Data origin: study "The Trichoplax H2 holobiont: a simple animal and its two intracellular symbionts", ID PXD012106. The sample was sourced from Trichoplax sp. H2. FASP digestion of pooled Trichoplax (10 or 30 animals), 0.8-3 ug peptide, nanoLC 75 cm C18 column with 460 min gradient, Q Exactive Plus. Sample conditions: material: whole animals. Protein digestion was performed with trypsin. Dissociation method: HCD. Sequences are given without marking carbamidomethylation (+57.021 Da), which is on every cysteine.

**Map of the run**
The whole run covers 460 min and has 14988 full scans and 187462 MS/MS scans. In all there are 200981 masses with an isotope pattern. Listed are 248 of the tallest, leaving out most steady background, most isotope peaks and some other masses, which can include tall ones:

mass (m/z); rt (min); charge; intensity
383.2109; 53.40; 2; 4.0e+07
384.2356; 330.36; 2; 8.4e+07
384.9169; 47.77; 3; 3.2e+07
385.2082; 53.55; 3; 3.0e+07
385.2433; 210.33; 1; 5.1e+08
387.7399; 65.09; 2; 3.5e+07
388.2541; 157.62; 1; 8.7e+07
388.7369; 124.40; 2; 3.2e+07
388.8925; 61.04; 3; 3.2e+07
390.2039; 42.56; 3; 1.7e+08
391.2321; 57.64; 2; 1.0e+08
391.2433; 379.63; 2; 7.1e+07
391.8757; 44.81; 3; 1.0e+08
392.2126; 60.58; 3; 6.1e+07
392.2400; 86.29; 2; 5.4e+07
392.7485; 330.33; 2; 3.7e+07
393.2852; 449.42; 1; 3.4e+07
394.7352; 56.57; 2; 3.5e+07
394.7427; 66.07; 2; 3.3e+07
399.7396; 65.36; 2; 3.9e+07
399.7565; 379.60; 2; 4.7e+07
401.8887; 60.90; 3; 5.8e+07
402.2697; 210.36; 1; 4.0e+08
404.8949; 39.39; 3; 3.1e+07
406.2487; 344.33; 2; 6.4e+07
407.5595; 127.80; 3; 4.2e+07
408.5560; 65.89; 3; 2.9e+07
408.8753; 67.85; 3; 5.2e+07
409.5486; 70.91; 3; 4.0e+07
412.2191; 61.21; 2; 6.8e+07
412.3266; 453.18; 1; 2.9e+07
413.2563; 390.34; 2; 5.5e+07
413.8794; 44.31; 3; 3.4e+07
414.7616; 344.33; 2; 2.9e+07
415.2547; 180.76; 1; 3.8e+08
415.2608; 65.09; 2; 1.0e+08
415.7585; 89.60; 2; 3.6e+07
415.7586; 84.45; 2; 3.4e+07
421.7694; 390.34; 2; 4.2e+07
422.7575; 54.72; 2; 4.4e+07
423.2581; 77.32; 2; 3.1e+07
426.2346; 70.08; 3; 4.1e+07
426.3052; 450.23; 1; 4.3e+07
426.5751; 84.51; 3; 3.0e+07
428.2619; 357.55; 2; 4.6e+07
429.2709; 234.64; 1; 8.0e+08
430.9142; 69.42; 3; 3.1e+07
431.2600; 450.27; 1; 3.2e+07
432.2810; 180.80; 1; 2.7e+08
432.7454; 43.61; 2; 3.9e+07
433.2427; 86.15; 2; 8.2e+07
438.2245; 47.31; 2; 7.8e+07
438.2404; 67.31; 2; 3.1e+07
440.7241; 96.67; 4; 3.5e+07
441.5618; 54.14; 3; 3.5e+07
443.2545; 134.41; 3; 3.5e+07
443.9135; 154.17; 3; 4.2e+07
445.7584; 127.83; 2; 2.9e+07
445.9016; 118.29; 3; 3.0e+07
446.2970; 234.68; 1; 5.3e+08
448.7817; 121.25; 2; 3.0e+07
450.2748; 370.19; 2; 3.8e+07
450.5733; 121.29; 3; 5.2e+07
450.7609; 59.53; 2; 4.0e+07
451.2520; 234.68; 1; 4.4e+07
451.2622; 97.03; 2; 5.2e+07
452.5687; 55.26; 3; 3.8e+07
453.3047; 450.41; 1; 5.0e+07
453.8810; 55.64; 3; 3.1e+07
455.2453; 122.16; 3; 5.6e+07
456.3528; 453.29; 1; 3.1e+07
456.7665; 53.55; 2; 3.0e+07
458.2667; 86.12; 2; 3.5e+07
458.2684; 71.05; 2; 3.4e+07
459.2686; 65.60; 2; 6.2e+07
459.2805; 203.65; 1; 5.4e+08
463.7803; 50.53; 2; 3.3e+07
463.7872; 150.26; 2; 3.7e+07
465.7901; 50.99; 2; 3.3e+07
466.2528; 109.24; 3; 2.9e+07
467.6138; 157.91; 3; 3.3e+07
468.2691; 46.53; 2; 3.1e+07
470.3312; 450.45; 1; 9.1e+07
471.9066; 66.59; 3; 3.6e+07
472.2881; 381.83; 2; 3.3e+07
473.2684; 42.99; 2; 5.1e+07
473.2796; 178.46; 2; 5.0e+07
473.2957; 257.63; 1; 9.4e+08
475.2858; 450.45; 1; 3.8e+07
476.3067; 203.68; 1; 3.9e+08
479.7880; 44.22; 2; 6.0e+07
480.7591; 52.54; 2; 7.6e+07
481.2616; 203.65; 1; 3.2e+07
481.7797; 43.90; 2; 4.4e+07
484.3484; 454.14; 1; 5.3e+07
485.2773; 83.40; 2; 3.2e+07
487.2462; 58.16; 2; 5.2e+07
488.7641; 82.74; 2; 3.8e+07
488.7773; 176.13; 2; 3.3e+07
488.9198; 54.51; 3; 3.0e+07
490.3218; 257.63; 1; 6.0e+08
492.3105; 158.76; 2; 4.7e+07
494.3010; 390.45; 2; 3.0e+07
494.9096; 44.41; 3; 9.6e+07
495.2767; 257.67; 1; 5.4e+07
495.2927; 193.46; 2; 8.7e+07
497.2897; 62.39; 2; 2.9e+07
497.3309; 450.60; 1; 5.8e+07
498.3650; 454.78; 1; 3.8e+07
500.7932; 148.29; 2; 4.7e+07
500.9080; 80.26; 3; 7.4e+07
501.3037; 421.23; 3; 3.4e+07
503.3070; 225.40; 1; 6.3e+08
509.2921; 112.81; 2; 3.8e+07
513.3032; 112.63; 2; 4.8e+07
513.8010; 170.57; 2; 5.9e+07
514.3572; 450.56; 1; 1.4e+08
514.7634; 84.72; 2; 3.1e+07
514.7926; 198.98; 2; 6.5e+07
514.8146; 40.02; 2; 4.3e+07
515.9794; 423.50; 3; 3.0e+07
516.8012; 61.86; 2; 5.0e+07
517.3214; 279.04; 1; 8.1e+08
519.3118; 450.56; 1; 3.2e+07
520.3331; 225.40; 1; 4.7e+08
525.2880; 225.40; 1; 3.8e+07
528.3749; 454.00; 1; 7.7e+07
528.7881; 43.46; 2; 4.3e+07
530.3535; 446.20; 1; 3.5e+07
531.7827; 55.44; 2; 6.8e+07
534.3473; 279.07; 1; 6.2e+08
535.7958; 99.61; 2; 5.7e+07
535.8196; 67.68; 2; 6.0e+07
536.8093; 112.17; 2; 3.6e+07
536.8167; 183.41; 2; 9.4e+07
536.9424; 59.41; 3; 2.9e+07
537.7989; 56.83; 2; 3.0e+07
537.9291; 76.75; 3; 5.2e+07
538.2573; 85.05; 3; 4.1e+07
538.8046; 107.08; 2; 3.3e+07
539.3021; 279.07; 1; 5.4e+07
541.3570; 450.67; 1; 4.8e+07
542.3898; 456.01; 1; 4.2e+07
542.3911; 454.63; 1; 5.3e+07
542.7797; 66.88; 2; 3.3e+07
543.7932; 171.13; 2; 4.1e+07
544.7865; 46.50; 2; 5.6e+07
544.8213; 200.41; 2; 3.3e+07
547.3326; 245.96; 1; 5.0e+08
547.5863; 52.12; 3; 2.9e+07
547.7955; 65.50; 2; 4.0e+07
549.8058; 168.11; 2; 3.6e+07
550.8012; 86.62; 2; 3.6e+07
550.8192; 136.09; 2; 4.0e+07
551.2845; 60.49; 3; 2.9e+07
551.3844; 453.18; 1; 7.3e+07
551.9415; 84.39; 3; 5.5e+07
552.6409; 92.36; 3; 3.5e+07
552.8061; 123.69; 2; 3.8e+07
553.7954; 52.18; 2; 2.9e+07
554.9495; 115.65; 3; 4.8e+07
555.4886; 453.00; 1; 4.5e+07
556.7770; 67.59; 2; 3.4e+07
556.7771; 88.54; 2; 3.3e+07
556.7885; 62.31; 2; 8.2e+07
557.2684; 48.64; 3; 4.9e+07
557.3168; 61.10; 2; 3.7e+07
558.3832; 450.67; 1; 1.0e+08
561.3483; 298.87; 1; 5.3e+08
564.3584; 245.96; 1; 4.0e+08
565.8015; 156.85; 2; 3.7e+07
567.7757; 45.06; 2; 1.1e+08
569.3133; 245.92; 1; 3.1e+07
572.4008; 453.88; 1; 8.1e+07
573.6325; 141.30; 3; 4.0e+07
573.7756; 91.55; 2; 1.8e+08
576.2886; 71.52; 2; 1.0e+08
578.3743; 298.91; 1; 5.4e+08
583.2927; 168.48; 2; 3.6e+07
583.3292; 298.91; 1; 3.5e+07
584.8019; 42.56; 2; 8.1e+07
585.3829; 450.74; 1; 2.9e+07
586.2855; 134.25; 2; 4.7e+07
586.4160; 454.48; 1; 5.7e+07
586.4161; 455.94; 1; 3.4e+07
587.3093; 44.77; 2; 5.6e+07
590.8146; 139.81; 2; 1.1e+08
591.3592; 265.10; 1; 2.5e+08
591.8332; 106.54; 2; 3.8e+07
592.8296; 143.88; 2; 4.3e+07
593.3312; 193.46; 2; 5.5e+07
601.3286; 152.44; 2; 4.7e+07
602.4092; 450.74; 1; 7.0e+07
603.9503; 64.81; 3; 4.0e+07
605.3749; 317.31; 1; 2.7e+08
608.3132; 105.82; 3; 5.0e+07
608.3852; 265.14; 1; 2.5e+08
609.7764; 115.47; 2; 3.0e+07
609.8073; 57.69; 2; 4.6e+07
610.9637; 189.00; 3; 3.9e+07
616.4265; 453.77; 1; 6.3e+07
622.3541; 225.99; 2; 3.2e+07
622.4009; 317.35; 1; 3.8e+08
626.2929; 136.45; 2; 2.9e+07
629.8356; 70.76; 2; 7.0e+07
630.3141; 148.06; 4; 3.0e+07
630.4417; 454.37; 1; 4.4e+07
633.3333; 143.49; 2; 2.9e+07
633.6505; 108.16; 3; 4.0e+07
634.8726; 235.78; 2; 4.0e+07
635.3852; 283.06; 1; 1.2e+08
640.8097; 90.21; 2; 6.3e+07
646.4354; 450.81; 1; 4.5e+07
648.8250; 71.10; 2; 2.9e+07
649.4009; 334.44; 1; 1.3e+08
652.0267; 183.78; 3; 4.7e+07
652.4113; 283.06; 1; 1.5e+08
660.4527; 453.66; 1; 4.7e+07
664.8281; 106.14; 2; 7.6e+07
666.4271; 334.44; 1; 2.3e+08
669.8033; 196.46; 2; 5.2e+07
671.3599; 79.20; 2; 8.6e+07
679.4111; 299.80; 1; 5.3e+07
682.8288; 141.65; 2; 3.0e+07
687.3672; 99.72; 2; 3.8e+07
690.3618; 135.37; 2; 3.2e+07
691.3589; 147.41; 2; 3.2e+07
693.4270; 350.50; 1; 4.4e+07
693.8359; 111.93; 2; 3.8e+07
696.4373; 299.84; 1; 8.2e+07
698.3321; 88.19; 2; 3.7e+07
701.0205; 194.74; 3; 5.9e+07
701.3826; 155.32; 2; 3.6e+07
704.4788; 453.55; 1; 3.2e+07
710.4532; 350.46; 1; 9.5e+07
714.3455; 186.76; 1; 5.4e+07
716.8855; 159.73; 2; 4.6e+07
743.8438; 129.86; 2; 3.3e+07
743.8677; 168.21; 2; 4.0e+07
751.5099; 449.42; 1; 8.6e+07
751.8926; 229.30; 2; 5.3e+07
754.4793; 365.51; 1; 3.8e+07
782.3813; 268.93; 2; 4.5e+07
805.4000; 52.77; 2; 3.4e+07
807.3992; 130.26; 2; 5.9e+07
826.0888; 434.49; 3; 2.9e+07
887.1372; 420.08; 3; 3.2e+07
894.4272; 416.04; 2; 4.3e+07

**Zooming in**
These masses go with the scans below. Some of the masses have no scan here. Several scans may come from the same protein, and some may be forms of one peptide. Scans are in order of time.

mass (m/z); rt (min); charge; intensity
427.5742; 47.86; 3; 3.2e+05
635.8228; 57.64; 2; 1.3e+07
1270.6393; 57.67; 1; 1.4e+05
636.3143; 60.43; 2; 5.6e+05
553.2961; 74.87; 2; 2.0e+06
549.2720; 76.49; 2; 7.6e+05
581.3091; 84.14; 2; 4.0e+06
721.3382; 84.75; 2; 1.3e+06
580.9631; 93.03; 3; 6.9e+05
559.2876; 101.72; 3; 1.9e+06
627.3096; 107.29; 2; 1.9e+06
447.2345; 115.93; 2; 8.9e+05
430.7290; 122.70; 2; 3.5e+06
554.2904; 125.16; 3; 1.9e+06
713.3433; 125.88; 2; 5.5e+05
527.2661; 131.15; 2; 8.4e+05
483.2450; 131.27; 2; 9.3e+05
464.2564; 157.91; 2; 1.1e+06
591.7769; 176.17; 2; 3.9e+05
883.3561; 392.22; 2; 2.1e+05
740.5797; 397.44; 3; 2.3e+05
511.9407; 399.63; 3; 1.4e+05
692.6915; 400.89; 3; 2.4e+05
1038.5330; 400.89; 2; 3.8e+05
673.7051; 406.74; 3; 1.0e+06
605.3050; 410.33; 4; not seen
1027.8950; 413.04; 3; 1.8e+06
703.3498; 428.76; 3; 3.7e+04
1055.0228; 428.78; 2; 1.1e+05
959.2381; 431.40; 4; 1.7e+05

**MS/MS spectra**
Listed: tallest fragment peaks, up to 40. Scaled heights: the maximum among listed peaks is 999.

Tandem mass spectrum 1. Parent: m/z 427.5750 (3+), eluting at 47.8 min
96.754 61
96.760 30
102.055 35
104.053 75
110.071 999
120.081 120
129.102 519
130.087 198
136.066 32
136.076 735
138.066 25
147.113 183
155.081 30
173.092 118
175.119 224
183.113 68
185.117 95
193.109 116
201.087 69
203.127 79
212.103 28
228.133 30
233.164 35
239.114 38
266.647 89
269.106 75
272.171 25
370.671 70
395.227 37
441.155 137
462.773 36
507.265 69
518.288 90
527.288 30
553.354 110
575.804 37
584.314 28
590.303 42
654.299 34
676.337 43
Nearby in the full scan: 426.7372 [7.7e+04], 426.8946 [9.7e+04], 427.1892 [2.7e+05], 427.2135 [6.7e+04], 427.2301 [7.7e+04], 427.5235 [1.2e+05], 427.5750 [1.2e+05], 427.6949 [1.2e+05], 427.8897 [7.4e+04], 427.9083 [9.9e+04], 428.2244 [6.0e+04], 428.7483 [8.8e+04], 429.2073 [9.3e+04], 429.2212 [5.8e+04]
Peak assignments: y(1) +R 175.119, y(4) +HLK 553.354, y(8)++ 462.773, y(9)++ +E 527.288, y(10)++ +N 584.314, b(2) +LN 228.133, y(9)-H2O++ 518.288, y(10)-NH3++ 575.804, Imm-E 102.055, Imm-H 110.071
Top hit: LNESNAVHLKR (98%)

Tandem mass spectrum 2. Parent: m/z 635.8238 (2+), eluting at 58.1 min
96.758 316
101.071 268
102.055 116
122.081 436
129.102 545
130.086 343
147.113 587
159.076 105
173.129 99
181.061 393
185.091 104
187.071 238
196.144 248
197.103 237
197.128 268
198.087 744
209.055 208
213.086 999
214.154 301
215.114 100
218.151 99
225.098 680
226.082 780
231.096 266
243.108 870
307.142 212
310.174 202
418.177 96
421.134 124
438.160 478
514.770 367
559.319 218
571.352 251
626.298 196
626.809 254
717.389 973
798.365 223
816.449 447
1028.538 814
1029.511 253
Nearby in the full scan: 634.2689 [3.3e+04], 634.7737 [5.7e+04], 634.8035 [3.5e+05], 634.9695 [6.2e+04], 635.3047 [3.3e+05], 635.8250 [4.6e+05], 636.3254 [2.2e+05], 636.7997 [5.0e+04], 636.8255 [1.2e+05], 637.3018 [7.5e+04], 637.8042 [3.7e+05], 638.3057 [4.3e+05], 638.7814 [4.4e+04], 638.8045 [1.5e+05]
Peak assignments: y(1) +K 147.113, y(6) 559.319, y(8) +GT 717.389, y(9) +V 816.449, y(11) +PD 1028.538, y(11)++ 514.770, b(2) +QN 243.108, y(1)-H2O 129.102, y(1)-NH3 130.086, b(2)-H2O 225.098, b(2)-NH3 226.082, b(4)-NH3 438.160, a(1) 101.071, a(2) 215.114, parent-H2O++ 626.809, int GT 159.076, int PD-CO 185.091, int PD 213.086
Top hit: QNPDVGTGANAVK (90%)

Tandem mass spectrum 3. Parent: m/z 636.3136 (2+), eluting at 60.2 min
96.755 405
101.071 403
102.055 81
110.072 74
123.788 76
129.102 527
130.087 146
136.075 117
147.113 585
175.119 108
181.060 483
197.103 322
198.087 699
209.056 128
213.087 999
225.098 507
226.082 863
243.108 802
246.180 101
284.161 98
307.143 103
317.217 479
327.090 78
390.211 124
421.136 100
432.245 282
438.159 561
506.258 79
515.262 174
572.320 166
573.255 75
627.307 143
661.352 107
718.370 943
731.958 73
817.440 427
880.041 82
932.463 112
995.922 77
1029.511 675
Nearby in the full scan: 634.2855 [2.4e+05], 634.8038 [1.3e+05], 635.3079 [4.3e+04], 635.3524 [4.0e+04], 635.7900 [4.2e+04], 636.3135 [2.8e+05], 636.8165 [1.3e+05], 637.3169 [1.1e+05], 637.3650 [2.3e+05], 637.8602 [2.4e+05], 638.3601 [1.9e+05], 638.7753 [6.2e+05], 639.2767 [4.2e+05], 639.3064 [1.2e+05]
Compared with scan 2, the neutral mass is about 0.98 Da heavier. Shared peaks include scan 2's b(2) and y(1). Moved by the same mass, divided by the ion's charge: that scan's y(8) to 718.370, y(9) to 817.440, y(11) to 1029.511, y(11)++ to 515.262.
Peak assignments: y(1) +K 147.113, y(2) +V 246.180, y(3) +A 317.217, y(4) +N[Deamidated] 432.245, y(7) +TGA 661.352, y(8) +G 718.370, y(9) +V 817.440, y(10) +D 932.463, y(11) +P 1029.511, y(11)++ 515.262, b(2) +QN 243.108, y(1)-H2O 129.102, y(1)-NH3 130.087, y(11)-H2O++ 506.258, b(2)-H2O 225.098, b(2)-NH3 226.082, b(4)-NH3 438.159, a(1) 101.071, parent-H2O++ 627.307, int PD 213.087
Top hit: QNPDVGTGAN[Deamidated]AVK (99%)

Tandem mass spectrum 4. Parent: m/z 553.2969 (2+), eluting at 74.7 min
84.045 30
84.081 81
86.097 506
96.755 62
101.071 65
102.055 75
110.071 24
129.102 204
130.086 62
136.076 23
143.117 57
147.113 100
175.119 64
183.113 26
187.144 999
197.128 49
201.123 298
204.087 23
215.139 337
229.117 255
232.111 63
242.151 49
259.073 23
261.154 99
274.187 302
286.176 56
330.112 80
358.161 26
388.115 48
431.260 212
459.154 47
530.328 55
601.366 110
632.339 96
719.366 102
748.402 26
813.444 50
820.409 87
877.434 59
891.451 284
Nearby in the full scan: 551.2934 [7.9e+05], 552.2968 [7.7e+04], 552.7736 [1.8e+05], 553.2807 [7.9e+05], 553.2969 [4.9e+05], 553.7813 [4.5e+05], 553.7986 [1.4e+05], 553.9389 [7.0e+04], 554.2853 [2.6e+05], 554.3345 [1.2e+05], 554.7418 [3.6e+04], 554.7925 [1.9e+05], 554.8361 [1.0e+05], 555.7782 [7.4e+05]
Peak assignments: y(1) +R 175.119, y(2) +V 274.187, y(6) 632.339, y(7) +S 719.366, y(8) +T 820.409, y(9) +A 891.451, b(2) +TI 215.139, b(3) +A 286.176, b(2)-H2O 197.128, a(2) 187.144, Imm-L/I 86.097
Top hit: TIATSGVSDVR (99%)
Likely co-fragmented peptide: VEEM[Oxidation]AVGLNK, charge 2, m/z 553.28; its peaks: y(1) 147.113, b(2) 229.117, y(2) 261.154, b(3) 358.161, y(4) 431.260, y(5) 530.328, y(6) 601.366, y(7) 748.402

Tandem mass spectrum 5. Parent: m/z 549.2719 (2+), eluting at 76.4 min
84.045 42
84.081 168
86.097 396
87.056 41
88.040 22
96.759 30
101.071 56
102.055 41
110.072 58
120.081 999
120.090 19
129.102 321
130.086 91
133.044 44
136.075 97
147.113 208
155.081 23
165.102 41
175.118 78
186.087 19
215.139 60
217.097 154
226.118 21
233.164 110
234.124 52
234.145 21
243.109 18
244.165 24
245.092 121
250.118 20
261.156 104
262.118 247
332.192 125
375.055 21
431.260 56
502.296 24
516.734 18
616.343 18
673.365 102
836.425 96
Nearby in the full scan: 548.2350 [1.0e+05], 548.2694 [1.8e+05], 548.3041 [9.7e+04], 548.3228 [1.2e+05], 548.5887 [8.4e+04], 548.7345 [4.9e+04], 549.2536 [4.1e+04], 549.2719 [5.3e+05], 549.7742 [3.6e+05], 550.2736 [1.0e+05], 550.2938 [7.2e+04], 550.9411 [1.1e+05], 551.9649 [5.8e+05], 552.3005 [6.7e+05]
Peak assignments: y(1) +K 147.113, y(2) +N 261.156, y(3) +A 332.192, y(4) +V 431.260, y(5) +A 502.296, y(6) +N 616.343, y(7) +G 673.365, y(8) +Y 836.425, b(2) +FN 262.118, y(1)-H2O 129.102, y(1)-NH3 130.086, b(2)-NH3 245.092, a(2) 234.124, int NA 186.087, int GNA 243.109, Imm-K-NH3 84.081, Imm-N 87.056, Imm-F 120.081, Imm-Y 136.075
Top hit: FNYGNAVANK (99%)

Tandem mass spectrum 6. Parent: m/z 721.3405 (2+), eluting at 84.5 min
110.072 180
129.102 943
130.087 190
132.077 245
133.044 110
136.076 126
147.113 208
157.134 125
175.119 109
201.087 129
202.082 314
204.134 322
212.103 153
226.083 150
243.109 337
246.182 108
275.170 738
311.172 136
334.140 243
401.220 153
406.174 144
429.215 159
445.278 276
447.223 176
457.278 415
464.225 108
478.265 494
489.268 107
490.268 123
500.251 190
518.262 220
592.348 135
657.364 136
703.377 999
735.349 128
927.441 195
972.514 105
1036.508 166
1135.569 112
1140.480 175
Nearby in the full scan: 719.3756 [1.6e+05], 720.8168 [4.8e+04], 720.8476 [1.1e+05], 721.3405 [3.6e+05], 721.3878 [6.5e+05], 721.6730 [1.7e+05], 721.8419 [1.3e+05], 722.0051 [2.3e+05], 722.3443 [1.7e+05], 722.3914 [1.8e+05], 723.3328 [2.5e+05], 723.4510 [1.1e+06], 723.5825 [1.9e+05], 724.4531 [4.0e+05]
Peak assignments: y(1) +R 175.119, y(6) 735.349, y(9) +TTV 1036.508, b(2) +NQ 243.109, b(3) +Y 406.174, y(9)-CH4SO 972.514, y(10)-CH4SO 1135.569, b(2)-NH3 226.083, Imm-Y 136.076
Top hit: NQYTTVEVNM[Oxidation]AR (90%)

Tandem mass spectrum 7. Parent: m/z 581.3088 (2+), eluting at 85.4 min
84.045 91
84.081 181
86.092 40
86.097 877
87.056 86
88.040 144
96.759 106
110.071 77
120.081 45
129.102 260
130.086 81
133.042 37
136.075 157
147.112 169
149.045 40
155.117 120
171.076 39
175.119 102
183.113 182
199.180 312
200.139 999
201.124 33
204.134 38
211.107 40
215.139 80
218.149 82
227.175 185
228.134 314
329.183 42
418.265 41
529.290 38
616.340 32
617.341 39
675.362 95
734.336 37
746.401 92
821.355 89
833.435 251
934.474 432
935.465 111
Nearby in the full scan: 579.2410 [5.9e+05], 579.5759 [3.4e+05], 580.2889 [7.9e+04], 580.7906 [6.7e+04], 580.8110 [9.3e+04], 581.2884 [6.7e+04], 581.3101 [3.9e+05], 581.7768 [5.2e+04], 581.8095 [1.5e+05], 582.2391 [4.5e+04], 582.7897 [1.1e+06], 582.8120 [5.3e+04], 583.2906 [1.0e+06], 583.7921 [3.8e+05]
Peak assignments: y(1) +K 147.112, y(2) +A 218.149, y(4) +SL 418.265, y(6) +EQ 675.362, y(7) +A 746.401, y(8) +S 833.435, y(9) +T 934.474, b(2) +NL 228.134, b(3) +T 329.183, y(1)-H2O 129.102, y(1)-NH3 130.086, y(2)-NH3 201.124, b(2)-NH3 211.107, a(1) 87.056, a(2) 200.139, int LT 215.139, Imm-E-H2O 84.045, Imm-K-NH3 84.081, Imm-L/I 86.097
Top hit: NLTSAEQSLAK (99%)

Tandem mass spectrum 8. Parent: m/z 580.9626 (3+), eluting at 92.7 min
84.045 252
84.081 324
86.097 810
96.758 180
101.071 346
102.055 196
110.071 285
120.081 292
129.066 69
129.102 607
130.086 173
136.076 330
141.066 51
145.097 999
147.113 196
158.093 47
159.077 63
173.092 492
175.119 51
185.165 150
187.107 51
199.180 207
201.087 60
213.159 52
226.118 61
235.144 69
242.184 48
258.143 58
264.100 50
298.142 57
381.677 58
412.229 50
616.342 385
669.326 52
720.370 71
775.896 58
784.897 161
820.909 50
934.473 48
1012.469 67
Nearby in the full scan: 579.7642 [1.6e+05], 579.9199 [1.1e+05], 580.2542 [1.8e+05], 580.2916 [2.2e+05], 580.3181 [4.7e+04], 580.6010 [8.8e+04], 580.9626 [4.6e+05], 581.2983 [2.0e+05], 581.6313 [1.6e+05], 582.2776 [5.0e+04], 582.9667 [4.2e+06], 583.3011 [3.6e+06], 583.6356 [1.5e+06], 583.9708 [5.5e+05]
Peak assignments: y(1) +K 147.113, y(3) +HQ 412.229, y(5) +EQ 669.326, y(8) +DLD 1012.469, y(12)++ 720.370, y(13)++ +E 784.897, b(2) +TA 173.092, y(1)-H2O 129.102, y(1)-NH3 130.086, y(2)-NH3 258.143, y(13)-H2O++ 775.896, a(2) 145.097, int VL-CO 185.165, int SV 187.107, int AE 201.087, int VL 213.159, int LK 242.184, Imm-E-H2O 84.045, Imm-K-NH3 84.081, Imm-L/I 86.097, Imm-Q 101.071, Imm-E 102.055, Imm-H 110.071
Top hit: TAESVLKDLDEQHQK (90%)

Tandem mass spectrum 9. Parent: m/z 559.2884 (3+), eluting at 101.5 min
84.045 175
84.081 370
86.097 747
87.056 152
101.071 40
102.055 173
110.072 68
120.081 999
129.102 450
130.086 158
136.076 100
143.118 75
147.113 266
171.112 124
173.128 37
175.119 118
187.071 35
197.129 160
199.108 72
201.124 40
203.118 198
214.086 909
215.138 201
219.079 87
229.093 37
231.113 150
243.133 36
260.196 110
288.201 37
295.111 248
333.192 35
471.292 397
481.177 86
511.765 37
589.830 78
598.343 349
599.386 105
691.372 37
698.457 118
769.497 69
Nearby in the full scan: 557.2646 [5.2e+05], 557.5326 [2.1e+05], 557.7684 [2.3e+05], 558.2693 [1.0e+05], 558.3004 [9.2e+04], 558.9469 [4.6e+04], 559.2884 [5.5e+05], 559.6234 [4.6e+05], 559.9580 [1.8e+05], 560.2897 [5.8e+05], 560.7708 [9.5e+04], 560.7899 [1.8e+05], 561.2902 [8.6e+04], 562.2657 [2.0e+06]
Peak assignments: y(1) +K 147.113, y(2) +L 260.196, y(4) +PN 471.292, y(5) +K 599.386, y(6) +V 698.457, y(7) +A 769.497, y(11)++ 598.343, y(13)++ +AD 691.372, b(2) +FM[Oxidation] 295.111, b(4) +AD 481.177, y(1)-H2O 129.102, y(1)-NH3 130.086, y(11)-NH3++ 589.830, b(2)-CH4SO 231.113, int AV-CO 143.118, int AV 171.112, int AD 187.071, int PT 199.108, int M[Oxidation]A 219.079, int NN 229.093, Imm-K-NH3 84.081, Imm-L/I 86.097, Imm-N 87.056, Imm-F 120.081
Top hit: FM[Oxidation]ADPTNNAVKPNLK (99%)

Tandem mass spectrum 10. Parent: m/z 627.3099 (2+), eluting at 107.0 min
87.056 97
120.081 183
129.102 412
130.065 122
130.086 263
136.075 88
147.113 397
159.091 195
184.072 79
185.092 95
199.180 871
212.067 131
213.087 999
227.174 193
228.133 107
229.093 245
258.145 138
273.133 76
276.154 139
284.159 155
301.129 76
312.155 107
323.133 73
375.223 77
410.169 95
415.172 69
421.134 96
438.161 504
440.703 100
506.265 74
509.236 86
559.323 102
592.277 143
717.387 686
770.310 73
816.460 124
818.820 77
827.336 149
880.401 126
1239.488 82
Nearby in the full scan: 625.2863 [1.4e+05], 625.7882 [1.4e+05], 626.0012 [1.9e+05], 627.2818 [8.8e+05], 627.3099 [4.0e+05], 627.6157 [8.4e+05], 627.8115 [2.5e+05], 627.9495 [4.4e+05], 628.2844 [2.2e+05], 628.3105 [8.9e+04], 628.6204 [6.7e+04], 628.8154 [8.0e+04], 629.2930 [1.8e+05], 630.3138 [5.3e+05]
Relative to scan 2, this peptide measures about 17.03 Da lighter. Shared peaks include scan 2's y(1), y(6), y(8) and y(9).
Peak assignments: y(1) +K 147.113, y(6) 559.323, y(8) +GT 717.387, y(9) +V 816.460, b(3) +[Gln->pyro-Glu]-QNP 323.133, b(4) +D 438.161, y(1)-H2O 129.102, y(1)-NH3 130.086, y(11)-NH3++ 506.265, b(4)-NH3 421.134, a(4) 410.169, int VGT 258.145, int PDV 312.155, Imm-N 87.056
Top hit: [Gln->pyro-Glu]-QNPDVGTGANAVK (90%)
Likely co-fragmented peptide: ILNNWDEDCKGCVEK, charge 3, m/z 627.28; its peaks: b(2) 227.174, y(2) 276.154, y(3) 375.223, y(5) 592.277, y(7) 880.401, y(10) 1239.488

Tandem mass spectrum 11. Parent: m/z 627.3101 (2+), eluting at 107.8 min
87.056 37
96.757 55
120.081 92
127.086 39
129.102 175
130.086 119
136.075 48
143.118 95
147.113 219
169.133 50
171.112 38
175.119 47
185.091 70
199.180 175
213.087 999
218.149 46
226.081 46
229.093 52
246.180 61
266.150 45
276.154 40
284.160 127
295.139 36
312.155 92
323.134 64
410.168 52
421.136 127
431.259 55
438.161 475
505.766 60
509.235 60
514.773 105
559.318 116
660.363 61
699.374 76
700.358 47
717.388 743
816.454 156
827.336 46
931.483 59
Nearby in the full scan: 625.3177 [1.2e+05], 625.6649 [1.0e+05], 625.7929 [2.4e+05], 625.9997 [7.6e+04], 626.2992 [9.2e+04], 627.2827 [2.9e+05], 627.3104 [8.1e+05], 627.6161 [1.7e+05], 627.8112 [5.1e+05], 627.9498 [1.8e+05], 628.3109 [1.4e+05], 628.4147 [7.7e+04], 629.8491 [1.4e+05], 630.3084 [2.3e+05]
The same precursor as scan 10. The peaks in common include scan 10's b(3), b(4), y(1), y(6), y(8) and y(9).
Peak assignments: y(1) +K 147.113, y(2) +V 246.180, y(4) +NA 431.259, y(6) +GA 559.318, y(7) +T 660.363, y(8) +G 717.388, y(9) +V 816.454, y(10) +D 931.483, y(11)++ +P 514.773, b(2) +[Gln->pyro-Glu]-QN 226.081, b(3) +P 323.134, b(4) +D 438.161, y(1)-H2O 129.102, y(1)-NH3 130.086, y(8)-H2O 699.374, y(8)-NH3 700.358, y(11)-H2O++ 505.766, b(4)-NH3 421.136, a(3) 295.139, a(4) 410.168, int AV-CO 143.118, int AV 171.112, int PD-CO 185.091, int PD 213.087, int PDV 312.155, Imm-N 87.056
Top hit: [Gln->pyro-Glu]-QNPDVGTGANAVK (99%)

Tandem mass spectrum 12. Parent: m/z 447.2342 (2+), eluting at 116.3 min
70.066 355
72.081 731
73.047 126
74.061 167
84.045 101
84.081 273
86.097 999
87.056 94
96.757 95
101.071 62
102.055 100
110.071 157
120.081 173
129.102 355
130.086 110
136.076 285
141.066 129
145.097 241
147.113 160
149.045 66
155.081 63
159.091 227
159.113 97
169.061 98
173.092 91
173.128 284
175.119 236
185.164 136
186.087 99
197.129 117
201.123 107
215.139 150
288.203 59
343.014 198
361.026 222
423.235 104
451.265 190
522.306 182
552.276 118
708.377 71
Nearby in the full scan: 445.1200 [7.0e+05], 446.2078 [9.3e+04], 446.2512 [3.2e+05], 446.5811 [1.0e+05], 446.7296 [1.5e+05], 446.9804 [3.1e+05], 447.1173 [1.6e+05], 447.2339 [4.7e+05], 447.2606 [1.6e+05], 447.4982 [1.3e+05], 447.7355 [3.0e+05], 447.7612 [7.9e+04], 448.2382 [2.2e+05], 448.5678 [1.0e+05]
Peak assignments: y(1) +R 175.119, y(2) +I 288.203, y(3) +Y 451.265, y(4) +A 522.306, y(5) +W 708.377, b(2) +AN 186.087, b(2)-NH3 169.061, Imm-L/I 86.097, Imm-N 87.056, Imm-Y 136.076, Imm-W 159.091
Top hit: ANWAYIR (99%)

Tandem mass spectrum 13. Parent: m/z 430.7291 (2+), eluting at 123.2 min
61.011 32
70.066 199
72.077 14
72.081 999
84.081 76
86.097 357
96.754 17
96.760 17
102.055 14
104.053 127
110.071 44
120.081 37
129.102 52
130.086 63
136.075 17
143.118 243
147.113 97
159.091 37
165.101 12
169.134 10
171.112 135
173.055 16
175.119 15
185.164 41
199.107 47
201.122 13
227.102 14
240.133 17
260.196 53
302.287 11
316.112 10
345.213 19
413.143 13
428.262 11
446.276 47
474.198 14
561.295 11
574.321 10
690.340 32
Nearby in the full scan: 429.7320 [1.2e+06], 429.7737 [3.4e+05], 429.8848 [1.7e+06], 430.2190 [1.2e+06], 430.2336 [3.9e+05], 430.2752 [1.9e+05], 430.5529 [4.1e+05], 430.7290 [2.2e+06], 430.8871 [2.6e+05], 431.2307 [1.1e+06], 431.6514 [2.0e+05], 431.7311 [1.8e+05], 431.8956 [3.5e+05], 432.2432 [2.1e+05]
Peak assignments: y(1) +K 147.113, y(2) +L 260.196, y(3) +W 446.276, y(4) +D 561.295, y(5) +E 690.340, b(2) +VA 171.112, y(1)-H2O 129.102, y(1)-NH3 130.086, y(3)-H2O 428.262, a(2) 143.118, int AED 316.112, Imm-V 72.081, Imm-K-NH3 84.081, Imm-L/I 86.097, Imm-E 102.055, Imm-W 159.091
Top hit: VAEDWLK (99%)

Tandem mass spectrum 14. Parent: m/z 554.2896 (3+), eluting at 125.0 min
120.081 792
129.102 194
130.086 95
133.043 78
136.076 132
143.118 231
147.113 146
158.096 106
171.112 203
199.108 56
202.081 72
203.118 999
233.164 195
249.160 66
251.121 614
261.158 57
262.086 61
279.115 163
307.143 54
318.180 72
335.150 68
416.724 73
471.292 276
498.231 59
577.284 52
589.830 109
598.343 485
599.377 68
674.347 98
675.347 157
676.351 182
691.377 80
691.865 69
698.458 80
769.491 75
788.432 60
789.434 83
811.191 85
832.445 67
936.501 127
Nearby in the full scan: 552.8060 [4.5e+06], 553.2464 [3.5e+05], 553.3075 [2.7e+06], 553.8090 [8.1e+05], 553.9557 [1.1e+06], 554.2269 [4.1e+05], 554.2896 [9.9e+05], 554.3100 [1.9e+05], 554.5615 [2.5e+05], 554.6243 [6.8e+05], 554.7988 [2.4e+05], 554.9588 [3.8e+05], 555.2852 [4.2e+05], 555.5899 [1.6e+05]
Peak assignments: y(1) +K 147.113, y(4) +PNL 471.292, y(6) +VK 698.458, y(7) +A 769.491, y(11)++ 598.343, y(13)++ +AD 691.377, b(2) +FM 279.115, y(1)-H2O 129.102, y(1)-NH3 130.086, y(11)-NH3++ 589.830, a(2) 251.121, int AV-CO 143.118, int AV 171.112, int PT 199.108, int PTNNA 498.231, Imm-F 120.081
Top hit: FMADPTNNAVKPNLK isolated at M+1 (99%)

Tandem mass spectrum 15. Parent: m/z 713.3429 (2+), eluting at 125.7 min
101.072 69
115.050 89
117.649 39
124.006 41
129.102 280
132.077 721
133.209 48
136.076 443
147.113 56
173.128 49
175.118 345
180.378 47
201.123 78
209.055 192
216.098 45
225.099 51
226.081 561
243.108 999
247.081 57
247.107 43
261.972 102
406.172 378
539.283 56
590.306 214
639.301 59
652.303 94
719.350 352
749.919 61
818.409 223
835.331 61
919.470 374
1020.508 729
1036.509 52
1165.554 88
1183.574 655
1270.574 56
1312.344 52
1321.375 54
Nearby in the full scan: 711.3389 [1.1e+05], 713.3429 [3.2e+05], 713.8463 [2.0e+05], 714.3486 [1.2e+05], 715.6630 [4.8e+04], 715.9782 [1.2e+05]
Relative to scan 6, the neutral mass is about 16.00 Da lighter. The peaks in common include scan 6's b(2), b(3) and y(1). Moved by the same mass: that scan's y(6) to 719.350, y(9) to 1020.508.
Peak assignments: y(1) +R 175.118, y(5) 590.306, y(6) +E 719.350, y(7) +V 818.409, y(8) +T 919.470, y(9) +T 1020.508, y(10) +Y 1183.574, b(2) +NQ 243.108, b(3) +Y 406.172, y(10)-H2O 1165.554, b(2)-H2O 225.099, b(2)-NH3 226.081, int TV-CO 173.128, int TV 201.123, Imm-Q 101.072, Imm-Y 136.076
Top hit: NQYTTVEVNMAR (99%)

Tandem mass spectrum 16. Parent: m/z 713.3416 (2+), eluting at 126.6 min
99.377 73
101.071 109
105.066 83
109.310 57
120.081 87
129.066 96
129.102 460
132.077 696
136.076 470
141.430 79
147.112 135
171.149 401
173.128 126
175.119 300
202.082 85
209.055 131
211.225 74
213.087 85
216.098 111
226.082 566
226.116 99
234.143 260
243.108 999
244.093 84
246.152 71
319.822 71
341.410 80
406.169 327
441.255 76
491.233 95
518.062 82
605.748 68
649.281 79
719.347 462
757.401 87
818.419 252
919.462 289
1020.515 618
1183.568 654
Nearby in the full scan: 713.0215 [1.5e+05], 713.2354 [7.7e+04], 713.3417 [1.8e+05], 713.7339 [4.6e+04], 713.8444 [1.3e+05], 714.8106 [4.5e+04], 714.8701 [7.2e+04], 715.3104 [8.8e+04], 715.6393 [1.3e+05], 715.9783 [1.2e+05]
Same precursor as scan 15. The peaks in common include scan 15's b(2), b(3), y(1), y(6), y(7), y(8), y(9) and y(10).
Peak assignments: y(1) +R 175.119, y(2) +A 246.152, y(4) +NM 491.233, y(6) +EV 719.347, y(7) +V 818.419, y(8) +T 919.462, y(9) +T 1020.515, y(10) +Y 1183.568, b(2) +NQ 243.108, b(3) +Y 406.169, b(2)-NH3 226.082, Imm-Q 101.071, Imm-Y 136.076
Top hit: NQYTTVEVNMAR (99%)

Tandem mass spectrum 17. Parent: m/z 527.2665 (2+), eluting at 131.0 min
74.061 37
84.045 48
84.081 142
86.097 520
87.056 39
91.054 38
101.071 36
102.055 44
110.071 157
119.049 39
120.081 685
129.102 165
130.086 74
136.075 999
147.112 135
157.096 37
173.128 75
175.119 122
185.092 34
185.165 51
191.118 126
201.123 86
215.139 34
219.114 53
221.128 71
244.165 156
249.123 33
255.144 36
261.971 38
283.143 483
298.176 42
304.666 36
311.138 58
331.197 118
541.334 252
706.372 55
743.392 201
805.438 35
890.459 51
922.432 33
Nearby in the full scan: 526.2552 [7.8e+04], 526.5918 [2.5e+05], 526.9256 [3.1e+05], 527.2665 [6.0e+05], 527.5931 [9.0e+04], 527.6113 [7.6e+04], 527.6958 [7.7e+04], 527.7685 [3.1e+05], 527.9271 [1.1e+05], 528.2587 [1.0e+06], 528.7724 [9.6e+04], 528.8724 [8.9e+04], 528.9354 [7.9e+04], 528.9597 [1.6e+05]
Peak assignments: y(1) +K 147.112, y(2) +P 244.165, y(3) +S 331.197, y(5) +PI 541.334, y(7) +SD 743.392, y(8) +F 890.459, b(2) +YF 311.138, y(1)-H2O 129.102, y(1)-NH3 130.086, a(2) 283.143, int SP-CO 157.096, int IS-CO 173.128, int SP 185.092, int IS 201.123, int PIS 298.176, Imm-K-NH3 84.081, Imm-L/I 86.097, Imm-F 120.081, Imm-Y 136.075
Top hit: YFSDPISPK (99%)

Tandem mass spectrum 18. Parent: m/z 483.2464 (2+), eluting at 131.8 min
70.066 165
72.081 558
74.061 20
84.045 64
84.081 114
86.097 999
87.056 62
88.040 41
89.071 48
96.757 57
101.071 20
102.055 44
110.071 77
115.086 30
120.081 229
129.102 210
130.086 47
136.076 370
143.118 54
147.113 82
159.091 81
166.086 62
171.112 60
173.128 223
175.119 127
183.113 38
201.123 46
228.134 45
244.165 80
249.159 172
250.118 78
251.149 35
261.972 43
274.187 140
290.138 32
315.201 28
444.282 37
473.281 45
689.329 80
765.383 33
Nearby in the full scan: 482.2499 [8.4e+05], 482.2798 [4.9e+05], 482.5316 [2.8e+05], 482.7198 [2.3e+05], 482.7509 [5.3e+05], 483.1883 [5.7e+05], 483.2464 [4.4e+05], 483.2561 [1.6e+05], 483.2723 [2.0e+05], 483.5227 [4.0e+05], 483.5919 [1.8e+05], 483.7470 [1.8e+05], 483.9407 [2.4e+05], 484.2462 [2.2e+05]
Peak assignments: y(1) +R 175.119, y(2) +V 274.187, y(5) +NWD 689.329, a(2) 249.159, Imm-V 72.081, Imm-L/I 86.097, Imm-N 87.056, Imm-D 88.040, Imm-Y 136.076, Imm-W 159.091
Top hit: IYNWDVR (85%)

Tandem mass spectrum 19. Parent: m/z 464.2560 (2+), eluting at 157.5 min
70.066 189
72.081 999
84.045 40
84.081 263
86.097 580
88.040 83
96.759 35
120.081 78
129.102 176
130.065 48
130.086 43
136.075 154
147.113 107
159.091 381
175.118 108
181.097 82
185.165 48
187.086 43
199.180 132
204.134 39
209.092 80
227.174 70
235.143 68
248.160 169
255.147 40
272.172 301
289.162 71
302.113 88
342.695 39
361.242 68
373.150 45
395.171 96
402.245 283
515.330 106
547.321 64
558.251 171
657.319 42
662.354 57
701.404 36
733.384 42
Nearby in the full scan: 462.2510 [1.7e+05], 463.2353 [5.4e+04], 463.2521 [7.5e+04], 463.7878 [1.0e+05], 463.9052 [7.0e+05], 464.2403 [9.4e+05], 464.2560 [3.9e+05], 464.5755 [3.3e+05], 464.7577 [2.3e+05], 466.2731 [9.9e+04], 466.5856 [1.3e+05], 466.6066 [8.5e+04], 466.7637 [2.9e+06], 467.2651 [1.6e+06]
Peak assignments: y(1) +R 175.118, y(2) +N 289.162, y(3) +L 402.245, y(4) +I 515.330, y(5) +W 701.404, y(5)-NH3++ 342.695, b(2)-H2O 209.092, b(3)-H2O 395.171, Imm-P 70.066, Imm-E-H2O 84.045, Imm-L/I 86.097, Imm-W 159.091
Top hit: EPWILNR (90%)

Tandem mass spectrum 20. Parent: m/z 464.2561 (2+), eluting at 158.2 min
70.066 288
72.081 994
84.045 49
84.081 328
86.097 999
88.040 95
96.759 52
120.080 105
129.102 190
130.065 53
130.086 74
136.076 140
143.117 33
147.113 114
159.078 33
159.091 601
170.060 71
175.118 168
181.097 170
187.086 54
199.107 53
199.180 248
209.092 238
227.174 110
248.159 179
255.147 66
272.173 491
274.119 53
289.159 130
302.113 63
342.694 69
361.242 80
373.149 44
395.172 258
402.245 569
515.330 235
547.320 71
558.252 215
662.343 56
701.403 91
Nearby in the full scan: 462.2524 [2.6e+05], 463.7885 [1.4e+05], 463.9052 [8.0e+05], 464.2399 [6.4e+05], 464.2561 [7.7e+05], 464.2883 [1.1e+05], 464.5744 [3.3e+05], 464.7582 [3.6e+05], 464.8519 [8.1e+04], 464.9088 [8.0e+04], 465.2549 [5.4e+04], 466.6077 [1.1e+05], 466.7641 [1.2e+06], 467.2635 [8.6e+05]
Same precursor as scan 19. The peaks in common include scan 19's y(1), y(2), y(3), y(4) and y(5).
Peak assignments: y(1) +R 175.118, y(2) +N 289.159, y(3) +L 402.245, y(4) +I 515.330, y(5) +W 701.403, y(5)-NH3++ 342.694, b(2)-H2O 209.092, b(3)-H2O 395.172, a(2) 199.107, int IL-CO 199.180, int IL 227.174, Imm-P 70.066, Imm-E-H2O 84.045, Imm-L/I 86.097, Imm-W 159.091
Top hit: EPWILNR (90%)

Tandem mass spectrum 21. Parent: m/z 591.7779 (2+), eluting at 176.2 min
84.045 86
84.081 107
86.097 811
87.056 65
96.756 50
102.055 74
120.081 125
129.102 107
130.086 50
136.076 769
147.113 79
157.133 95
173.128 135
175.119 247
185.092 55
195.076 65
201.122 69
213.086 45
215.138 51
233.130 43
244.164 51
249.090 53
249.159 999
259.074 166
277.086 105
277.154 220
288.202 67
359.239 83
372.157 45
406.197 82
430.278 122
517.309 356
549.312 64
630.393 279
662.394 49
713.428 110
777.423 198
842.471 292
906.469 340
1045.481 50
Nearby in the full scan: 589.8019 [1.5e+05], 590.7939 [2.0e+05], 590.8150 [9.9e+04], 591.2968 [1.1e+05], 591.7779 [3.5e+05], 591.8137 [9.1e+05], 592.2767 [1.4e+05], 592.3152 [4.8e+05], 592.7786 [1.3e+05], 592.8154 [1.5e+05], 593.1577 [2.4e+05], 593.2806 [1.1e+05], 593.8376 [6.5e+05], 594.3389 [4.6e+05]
Peak assignments: y(1) +R 175.119, y(2) +L 288.202, y(4) +NF 549.312, y(5) +L 662.394, y(6) +D 777.423, y(7) +E 906.469, b(2) +M[Oxidation]E 277.086, b(2)-CH4SO 213.086, b(2)-H2O 259.074, a(2) 249.090, Imm-E-H2O 84.045, Imm-L/I 86.097, Imm-N 87.056, Imm-E 102.055, Imm-F 120.081
Top hit: M[Oxidation]EEDLNFLR (99%)
Likely co-fragmented peptide: YIEM[Oxidation]ISAAIR, charge 2, m/z 591.81; its peaks: b(2) 277.154, y(3) 359.239, b(3) 406.197, y(4) 430.278, y(5) 517.309, y(6) 630.393

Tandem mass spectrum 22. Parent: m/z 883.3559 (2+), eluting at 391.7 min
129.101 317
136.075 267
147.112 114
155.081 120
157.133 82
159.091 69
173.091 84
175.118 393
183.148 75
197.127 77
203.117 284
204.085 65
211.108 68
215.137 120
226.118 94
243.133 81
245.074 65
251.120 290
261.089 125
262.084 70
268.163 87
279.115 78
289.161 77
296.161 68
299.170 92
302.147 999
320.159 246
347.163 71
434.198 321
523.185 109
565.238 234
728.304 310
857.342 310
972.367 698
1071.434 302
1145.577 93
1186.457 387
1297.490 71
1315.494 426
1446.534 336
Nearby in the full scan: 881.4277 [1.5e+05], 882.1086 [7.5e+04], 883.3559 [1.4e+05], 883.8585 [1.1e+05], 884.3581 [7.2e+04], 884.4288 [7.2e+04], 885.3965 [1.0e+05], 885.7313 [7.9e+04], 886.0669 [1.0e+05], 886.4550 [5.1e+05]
Peak assignments: y(1) +R 175.118, y(3) +GD 347.163, y(4) +S 434.198, y(5) +M 565.238, y(6) +Y 728.304, y(7) +E 857.342, y(8) +D 972.367, y(9) +V 1071.434, y(10) +D 1186.457, y(11) +E 1315.494, y(12) +M 1446.534, b(2) +AT 173.091, b(3) +F 320.159, y(11)-H2O 1297.490, b(2)-H2O 155.081, b(3)-H2O 302.147, int ED 245.074, int FM-CO 251.120, int ME 261.089, int FM 279.115, int FMED 523.185, Imm-Y 136.075
Top hit: ATFMEDVDEYMSGDR (99%)

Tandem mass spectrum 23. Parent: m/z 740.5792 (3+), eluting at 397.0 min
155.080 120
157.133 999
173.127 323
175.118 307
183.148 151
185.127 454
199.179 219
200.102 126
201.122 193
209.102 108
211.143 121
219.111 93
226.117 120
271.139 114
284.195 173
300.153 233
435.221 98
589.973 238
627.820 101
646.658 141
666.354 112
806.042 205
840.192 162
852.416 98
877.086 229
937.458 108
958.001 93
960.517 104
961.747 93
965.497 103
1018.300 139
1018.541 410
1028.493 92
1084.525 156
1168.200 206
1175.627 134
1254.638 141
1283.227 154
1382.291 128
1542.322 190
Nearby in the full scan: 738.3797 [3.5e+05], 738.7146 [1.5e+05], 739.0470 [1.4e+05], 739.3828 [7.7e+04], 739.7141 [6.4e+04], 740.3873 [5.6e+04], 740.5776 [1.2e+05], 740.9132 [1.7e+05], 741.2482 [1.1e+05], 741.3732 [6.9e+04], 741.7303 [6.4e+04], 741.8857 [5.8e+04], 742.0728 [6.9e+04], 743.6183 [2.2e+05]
Peak assignments: none
Top hit: none found

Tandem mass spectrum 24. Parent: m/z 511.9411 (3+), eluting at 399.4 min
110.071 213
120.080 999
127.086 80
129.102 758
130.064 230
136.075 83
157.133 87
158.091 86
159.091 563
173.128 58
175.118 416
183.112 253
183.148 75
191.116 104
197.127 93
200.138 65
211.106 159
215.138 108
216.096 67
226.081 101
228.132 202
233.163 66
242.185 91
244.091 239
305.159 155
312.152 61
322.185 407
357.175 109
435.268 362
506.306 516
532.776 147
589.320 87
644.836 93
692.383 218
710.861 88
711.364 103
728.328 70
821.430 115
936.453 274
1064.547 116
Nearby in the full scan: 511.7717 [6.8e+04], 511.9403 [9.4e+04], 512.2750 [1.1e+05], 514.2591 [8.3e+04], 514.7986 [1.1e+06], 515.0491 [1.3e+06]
Peak assignments: y(1) +R 175.118, y(2) +F 322.185, y(3) +I 435.268, y(4) +A 506.306, y(5) +W 692.383, y(6) +E 821.430, y(7) +D 936.453, y(8) +K 1064.547, y(8)++ 532.776, y(9)++ +L 589.320, y(11)++ +NE 710.861, b(2) +LN 228.132, b(3) +E 357.175, y(1)-NH3 158.091, y(2)-NH3 305.159, y(10)-H2O++ 644.836, b(2)-NH3 211.106, a(2) 200.138, int NE-CO 216.096, int NE-H2O 226.081, int LK 242.185, int NE 244.091, Imm-F 120.080, Imm-W 159.091, y(11)++ isotope 711.364
Top hit: LNELKDEWAIFR (99%)

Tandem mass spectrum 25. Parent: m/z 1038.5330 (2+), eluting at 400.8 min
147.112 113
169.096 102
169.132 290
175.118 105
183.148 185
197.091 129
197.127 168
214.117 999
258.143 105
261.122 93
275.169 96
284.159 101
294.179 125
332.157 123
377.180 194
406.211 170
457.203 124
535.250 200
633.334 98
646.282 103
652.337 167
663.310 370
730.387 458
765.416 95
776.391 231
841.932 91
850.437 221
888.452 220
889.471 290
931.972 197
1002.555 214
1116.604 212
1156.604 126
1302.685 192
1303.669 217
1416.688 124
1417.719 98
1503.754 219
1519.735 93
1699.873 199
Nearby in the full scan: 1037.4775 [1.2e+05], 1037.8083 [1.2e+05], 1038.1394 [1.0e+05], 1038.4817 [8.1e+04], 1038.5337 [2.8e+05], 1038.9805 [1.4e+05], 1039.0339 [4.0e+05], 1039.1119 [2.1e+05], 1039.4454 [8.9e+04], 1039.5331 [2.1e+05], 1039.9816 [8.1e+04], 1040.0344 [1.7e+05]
Peak assignments: y(1) +K 147.112, y(2) +Q 275.169, y(3) +M 406.211, y(4) +E 535.250, y(5) +Q 663.310, y(6) +I 776.391, y(7) +L 889.471, y(8) +L 1002.555, y(9) +N 1116.604, y(10) +W 1302.685, y(12) +SN 1503.754, y(14) +PV 1699.873, y(14)++ 850.437, y(15)++ +Y 931.972, b(2) +VN 214.117, b(3) +Y 377.180, y(2)-NH3 258.143, y(5)-NH3 646.282, y(14)-NH3++ 841.932, b(2)-NH3 197.091, b(4)-NH3 457.203, int PV-CO 169.132, int PV 197.127, int YP 261.122, int PVS 284.159
Top hit: VNYPVSNWNLLIQEMQK (99%)
Likely co-fragmented peptide: AENQDSEFYEVIYNSLR, charge 2, m/z 1038.98; its peaks: y(1) 175.118, y(5) 652.337, y(6) 765.416, y(10) 1303.669, y(12) 1519.735

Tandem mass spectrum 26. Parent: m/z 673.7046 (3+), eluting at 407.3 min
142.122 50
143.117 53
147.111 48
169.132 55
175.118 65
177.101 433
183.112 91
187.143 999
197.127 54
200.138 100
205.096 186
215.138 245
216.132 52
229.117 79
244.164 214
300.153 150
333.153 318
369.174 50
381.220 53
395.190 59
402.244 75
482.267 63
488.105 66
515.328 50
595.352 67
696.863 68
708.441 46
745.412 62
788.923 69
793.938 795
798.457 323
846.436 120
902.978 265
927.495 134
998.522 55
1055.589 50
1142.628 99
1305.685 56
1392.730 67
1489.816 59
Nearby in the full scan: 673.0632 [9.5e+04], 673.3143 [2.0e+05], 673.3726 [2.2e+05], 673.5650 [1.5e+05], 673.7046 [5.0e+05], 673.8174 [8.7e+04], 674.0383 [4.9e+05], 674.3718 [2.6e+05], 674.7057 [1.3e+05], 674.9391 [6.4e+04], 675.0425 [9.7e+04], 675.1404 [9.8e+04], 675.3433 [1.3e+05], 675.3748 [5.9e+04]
Relative to scan 20, the neutral mass is about 1091.59 Da heavier. Shared peaks include scan 20's y(1), y(3) and y(4).
Peak assignments: y(1) +R 175.118, y(3) +LN 402.244, y(4) +I 515.328, y(6) +PW 798.457, y(7) +E 927.495, y(8) +K 1055.589, y(9) +S 1142.628, y(10) +Y 1305.685, y(11) +S 1392.730, y(11)++ 696.863, y(13)++ +AL 788.923, y(14)++ +D 846.436, y(15)++ +L 902.978, b(2) +TI 215.138, b(2)-H2O 197.127, a(2) 187.143, int SK 216.132, int LD 229.117, int LDA 300.153
Top hit: TILDALSYSKEPWILNR (99%)

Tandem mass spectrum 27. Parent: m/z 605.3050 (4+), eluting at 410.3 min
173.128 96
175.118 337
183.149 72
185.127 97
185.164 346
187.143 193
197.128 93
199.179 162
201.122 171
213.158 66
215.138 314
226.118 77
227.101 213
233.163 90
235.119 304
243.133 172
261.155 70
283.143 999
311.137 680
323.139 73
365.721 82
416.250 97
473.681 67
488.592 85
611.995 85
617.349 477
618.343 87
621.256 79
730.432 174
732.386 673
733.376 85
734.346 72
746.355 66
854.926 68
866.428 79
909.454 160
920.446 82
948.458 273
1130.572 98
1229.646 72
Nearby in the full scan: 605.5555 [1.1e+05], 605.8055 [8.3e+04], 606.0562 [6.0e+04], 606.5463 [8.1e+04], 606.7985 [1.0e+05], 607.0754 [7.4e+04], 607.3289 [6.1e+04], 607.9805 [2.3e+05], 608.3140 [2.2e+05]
Peak assignments: y(1) +R 175.118, y(5) 617.349, y(6) +I 730.432, y(6)++ 365.721, y(11) 1229.646, y(13)++ +PH 732.386, y(13)+++ 488.592, y(17)++ 948.458, b(2) +YF 311.137, a(2) 283.143, int IV-CO 185.164, int IV 213.158, int PH 235.119, int PHVGDD 621.256
Top hit: YFIVGMEDPHVGDDIIGAWKR (90%)

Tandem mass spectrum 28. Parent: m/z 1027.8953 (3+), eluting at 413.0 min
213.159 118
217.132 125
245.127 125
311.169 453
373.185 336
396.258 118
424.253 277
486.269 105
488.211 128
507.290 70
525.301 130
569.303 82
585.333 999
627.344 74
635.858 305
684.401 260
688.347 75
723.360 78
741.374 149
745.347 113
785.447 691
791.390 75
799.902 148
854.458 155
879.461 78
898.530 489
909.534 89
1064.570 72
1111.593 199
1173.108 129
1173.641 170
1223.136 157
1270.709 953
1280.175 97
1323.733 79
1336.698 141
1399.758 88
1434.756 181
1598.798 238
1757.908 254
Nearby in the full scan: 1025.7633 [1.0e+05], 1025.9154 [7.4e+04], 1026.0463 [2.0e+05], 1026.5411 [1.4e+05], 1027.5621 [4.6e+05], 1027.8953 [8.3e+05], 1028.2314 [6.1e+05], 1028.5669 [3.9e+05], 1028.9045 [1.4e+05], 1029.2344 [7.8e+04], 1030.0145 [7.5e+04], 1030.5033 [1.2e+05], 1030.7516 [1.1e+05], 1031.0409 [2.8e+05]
Peak assignments: none
Top hit: none found

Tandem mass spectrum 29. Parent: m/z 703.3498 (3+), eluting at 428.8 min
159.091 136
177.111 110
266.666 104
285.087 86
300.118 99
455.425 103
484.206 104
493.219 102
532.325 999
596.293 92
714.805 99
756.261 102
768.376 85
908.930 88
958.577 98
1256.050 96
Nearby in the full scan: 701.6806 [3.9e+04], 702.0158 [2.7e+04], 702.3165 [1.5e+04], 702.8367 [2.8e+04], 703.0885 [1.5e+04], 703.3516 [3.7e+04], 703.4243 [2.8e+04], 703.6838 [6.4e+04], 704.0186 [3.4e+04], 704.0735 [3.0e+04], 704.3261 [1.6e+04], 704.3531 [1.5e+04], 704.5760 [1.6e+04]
Peak assignments: y(4) 532.325, y(4)++ 266.666, int DPS 300.118, Imm-W 159.091
Top hit: WDGDPSDTTLFDLIPFLR (60%)

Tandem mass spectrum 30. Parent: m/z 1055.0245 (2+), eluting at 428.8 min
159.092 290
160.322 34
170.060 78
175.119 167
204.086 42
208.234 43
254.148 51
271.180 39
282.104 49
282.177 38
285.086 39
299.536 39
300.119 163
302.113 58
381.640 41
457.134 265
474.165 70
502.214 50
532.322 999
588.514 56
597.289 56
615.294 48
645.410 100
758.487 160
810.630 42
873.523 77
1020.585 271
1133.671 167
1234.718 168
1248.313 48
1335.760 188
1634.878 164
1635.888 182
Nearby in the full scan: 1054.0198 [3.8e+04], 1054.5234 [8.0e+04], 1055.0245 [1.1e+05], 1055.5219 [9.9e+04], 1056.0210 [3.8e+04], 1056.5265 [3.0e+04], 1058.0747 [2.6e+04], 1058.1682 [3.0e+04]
Peak assignments: y(1) +R 175.119, y(4) +PFL 532.322, y(5) +I 645.410, y(6) +L 758.487, y(7) +D 873.523, y(8) +F 1020.585, y(9) +L 1133.671, y(10) +T 1234.718, y(11) +T 1335.760, y(14) +PSD 1634.878, b(2) +WD 302.113, b(4) +GD 474.165, y(2)-NH3 271.180, int DPS 300.119, int PSDTT 502.214, int PSDTTL 615.294, Imm-W 159.092, y(14) isotope 1635.888
Top hit: WDGDPSDTTLFDLIPFLR isolated at M+1 (99%)

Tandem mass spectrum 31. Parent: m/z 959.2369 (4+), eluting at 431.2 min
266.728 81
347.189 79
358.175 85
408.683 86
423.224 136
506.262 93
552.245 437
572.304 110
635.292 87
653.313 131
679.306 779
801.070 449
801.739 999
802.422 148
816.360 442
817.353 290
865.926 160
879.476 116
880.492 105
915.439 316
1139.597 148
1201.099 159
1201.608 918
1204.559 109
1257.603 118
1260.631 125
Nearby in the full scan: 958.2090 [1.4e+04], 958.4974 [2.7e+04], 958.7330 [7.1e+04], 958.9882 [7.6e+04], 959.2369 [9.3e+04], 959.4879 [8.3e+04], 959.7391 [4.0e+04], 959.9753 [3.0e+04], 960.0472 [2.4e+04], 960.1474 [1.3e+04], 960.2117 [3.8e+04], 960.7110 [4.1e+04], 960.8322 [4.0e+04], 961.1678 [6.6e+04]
Peak assignments: y(5) 679.306, y(6) +H 816.360, y(6)++ 408.683, y(7) +V 915.439, y(14)++ 865.926, y(20)++ 1201.099, y(20)+++ 801.070, b(8) 879.476, b(10) +PY 1139.597, int PPY 358.175, int LPDP 423.224, int PYYQ 552.245, int PPYTL 572.304, int PDPLTE 653.313, y(20)++ isotope 1201.608
Top hit: LLPDPLTEPYYQPPYTLVLEMTDILVHPEYDR isolated at M+3 (55%)

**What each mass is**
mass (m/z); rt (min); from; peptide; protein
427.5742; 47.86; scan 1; LNESNAVHLKR; Mitochondrial import inner membrane translocase subunit TIM50 (B3S0K7)
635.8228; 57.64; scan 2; QNPDVGTGANAVK; Aminopeptidase (B3RHX4)
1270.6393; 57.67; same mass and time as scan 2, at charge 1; QNPDVGTGANAVK; Aminopeptidase (B3RHX4)
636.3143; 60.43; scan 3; QNPDVGTGAN[Deamidated]AVK; Aminopeptidase (B3RHX4)
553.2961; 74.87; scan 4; TIATSGVSDVR; Mitochondrial import inner membrane translocase subunit TIM50 (B3S0K7)
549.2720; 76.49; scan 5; FNYGNAVANK; AB hydrolase-1 domain-containing protein (B3RUY0)
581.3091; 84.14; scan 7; NLTSAEQSLAK; Prefoldin subunit 3 (B3RXM5)
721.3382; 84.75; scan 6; NQYTTVEVNM[Oxidation]AR; Prefoldin subunit 3 (B3RXM5)
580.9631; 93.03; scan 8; TAESVLKDLDEQHQK; Prefoldin subunit 3 (B3RXM5)
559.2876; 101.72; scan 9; FM[Oxidation]ADPTNNAVKPNLK; Aminopeptidase (B3RHX4)
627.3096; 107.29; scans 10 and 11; [Gln->pyro-Glu]-QNPDVGTGANAVK; Aminopeptidase (B3RHX4)
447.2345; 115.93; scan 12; ANWAYIR; Aminopeptidase (B3RHX4)
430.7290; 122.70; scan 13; VAEDWLK; Aminopeptidase (B3RHX4)
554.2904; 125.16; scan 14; FMADPTNNAVKPNLK isolated at M+1; Aminopeptidase (B3RHX4)
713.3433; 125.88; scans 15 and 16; NQYTTVEVNMAR; Prefoldin subunit 3 (B3RXM5)
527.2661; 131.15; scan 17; YFSDPISPK; Mitochondrial import inner membrane translocase subunit TIM50 (B3S0K7)
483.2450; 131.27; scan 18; IYNWDVR; Prefoldin subunit 3 (B3RXM5)
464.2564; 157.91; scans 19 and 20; EPWILNR; Aminopeptidase (B3RHX4)
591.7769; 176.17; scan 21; M[Oxidation]EEDLNFLR; Prefoldin subunit 3 (B3RXM5)
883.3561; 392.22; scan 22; ATFMEDVDEYMSGDR; Prefoldin subunit 3 (B3RXM5)
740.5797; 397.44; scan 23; not assigned; -
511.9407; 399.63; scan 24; LNELKDEWAIFR; AB hydrolase-1 domain-containing protein (B3RUY0)
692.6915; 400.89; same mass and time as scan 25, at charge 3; VNYPVSNWNLLIQEMQK; Aminopeptidase (B3RHX4)
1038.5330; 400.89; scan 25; VNYPVSNWNLLIQEMQK; Aminopeptidase (B3RHX4)
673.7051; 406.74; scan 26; TILDALSYSKEPWILNR; Aminopeptidase (B3RHX4)
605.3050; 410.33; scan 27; YFIVGMEDPHVGDDIIGAWKR; AB hydrolase-1 domain-containing protein (B3RUY0)
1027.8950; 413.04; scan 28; not assigned; -
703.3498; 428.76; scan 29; WDGDPSDTTLFDLIPFLR (uncertain); Mitochondrial import inner membrane translocase subunit TIM50 (B3S0K7), if the peptide is right
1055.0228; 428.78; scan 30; WDGDPSDTTLFDLIPFLR isolated at M+1; Mitochondrial import inner membrane translocase subunit TIM50 (B3S0K7)
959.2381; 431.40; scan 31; LLPDPLTEPYYQPPYTLVLEMTDILVHPEYDR isolated at M+3 (uncertain); Mitochondrial import inner membrane translocase subunit TIM50 (B3S0K7), if the peptide is right

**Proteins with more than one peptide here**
- Scans 1, 4, 17 and 30: 4 peptides of Mitochondrial import inner membrane translocase subunit TIM50 (TRIADDRAFT_26300, B3S0K7, Trichoplax adhaerens). These scans cover residues 2-10 and 134-173 of its 246 residues. Scans 29 and 31 may belong here too.
- Scans 2, 3, 9, 10, 11, 12, 13, 14, 19, 20, 25 and 26: 7 peptides of Aminopeptidase (TRIADDRAFT_20166, B3RHX4, Trichoplax adhaerens). These scans cover residues 582-598, 709-723, 757-773, 812-818, 853-865 and 884-890 of its 893 residues.
- Scans 5, 24 and 27: 3 peptides of AB hydrolase-1 domain-containing protein (TRIADDRAFT_55453, B3RUY0, Trichoplax adhaerens). These scans cover residues 30-51 and 78-98 of its 173 residues.
- Scans 6, 7, 8, 15, 16, 18, 21 and 22: 6 peptides of Prefoldin subunit 3 (TRIADDRAFT_25500, B3RXM5, Trichoplax adhaerens). These scans cover residues 23-52 and 140-178 of its 195 residues.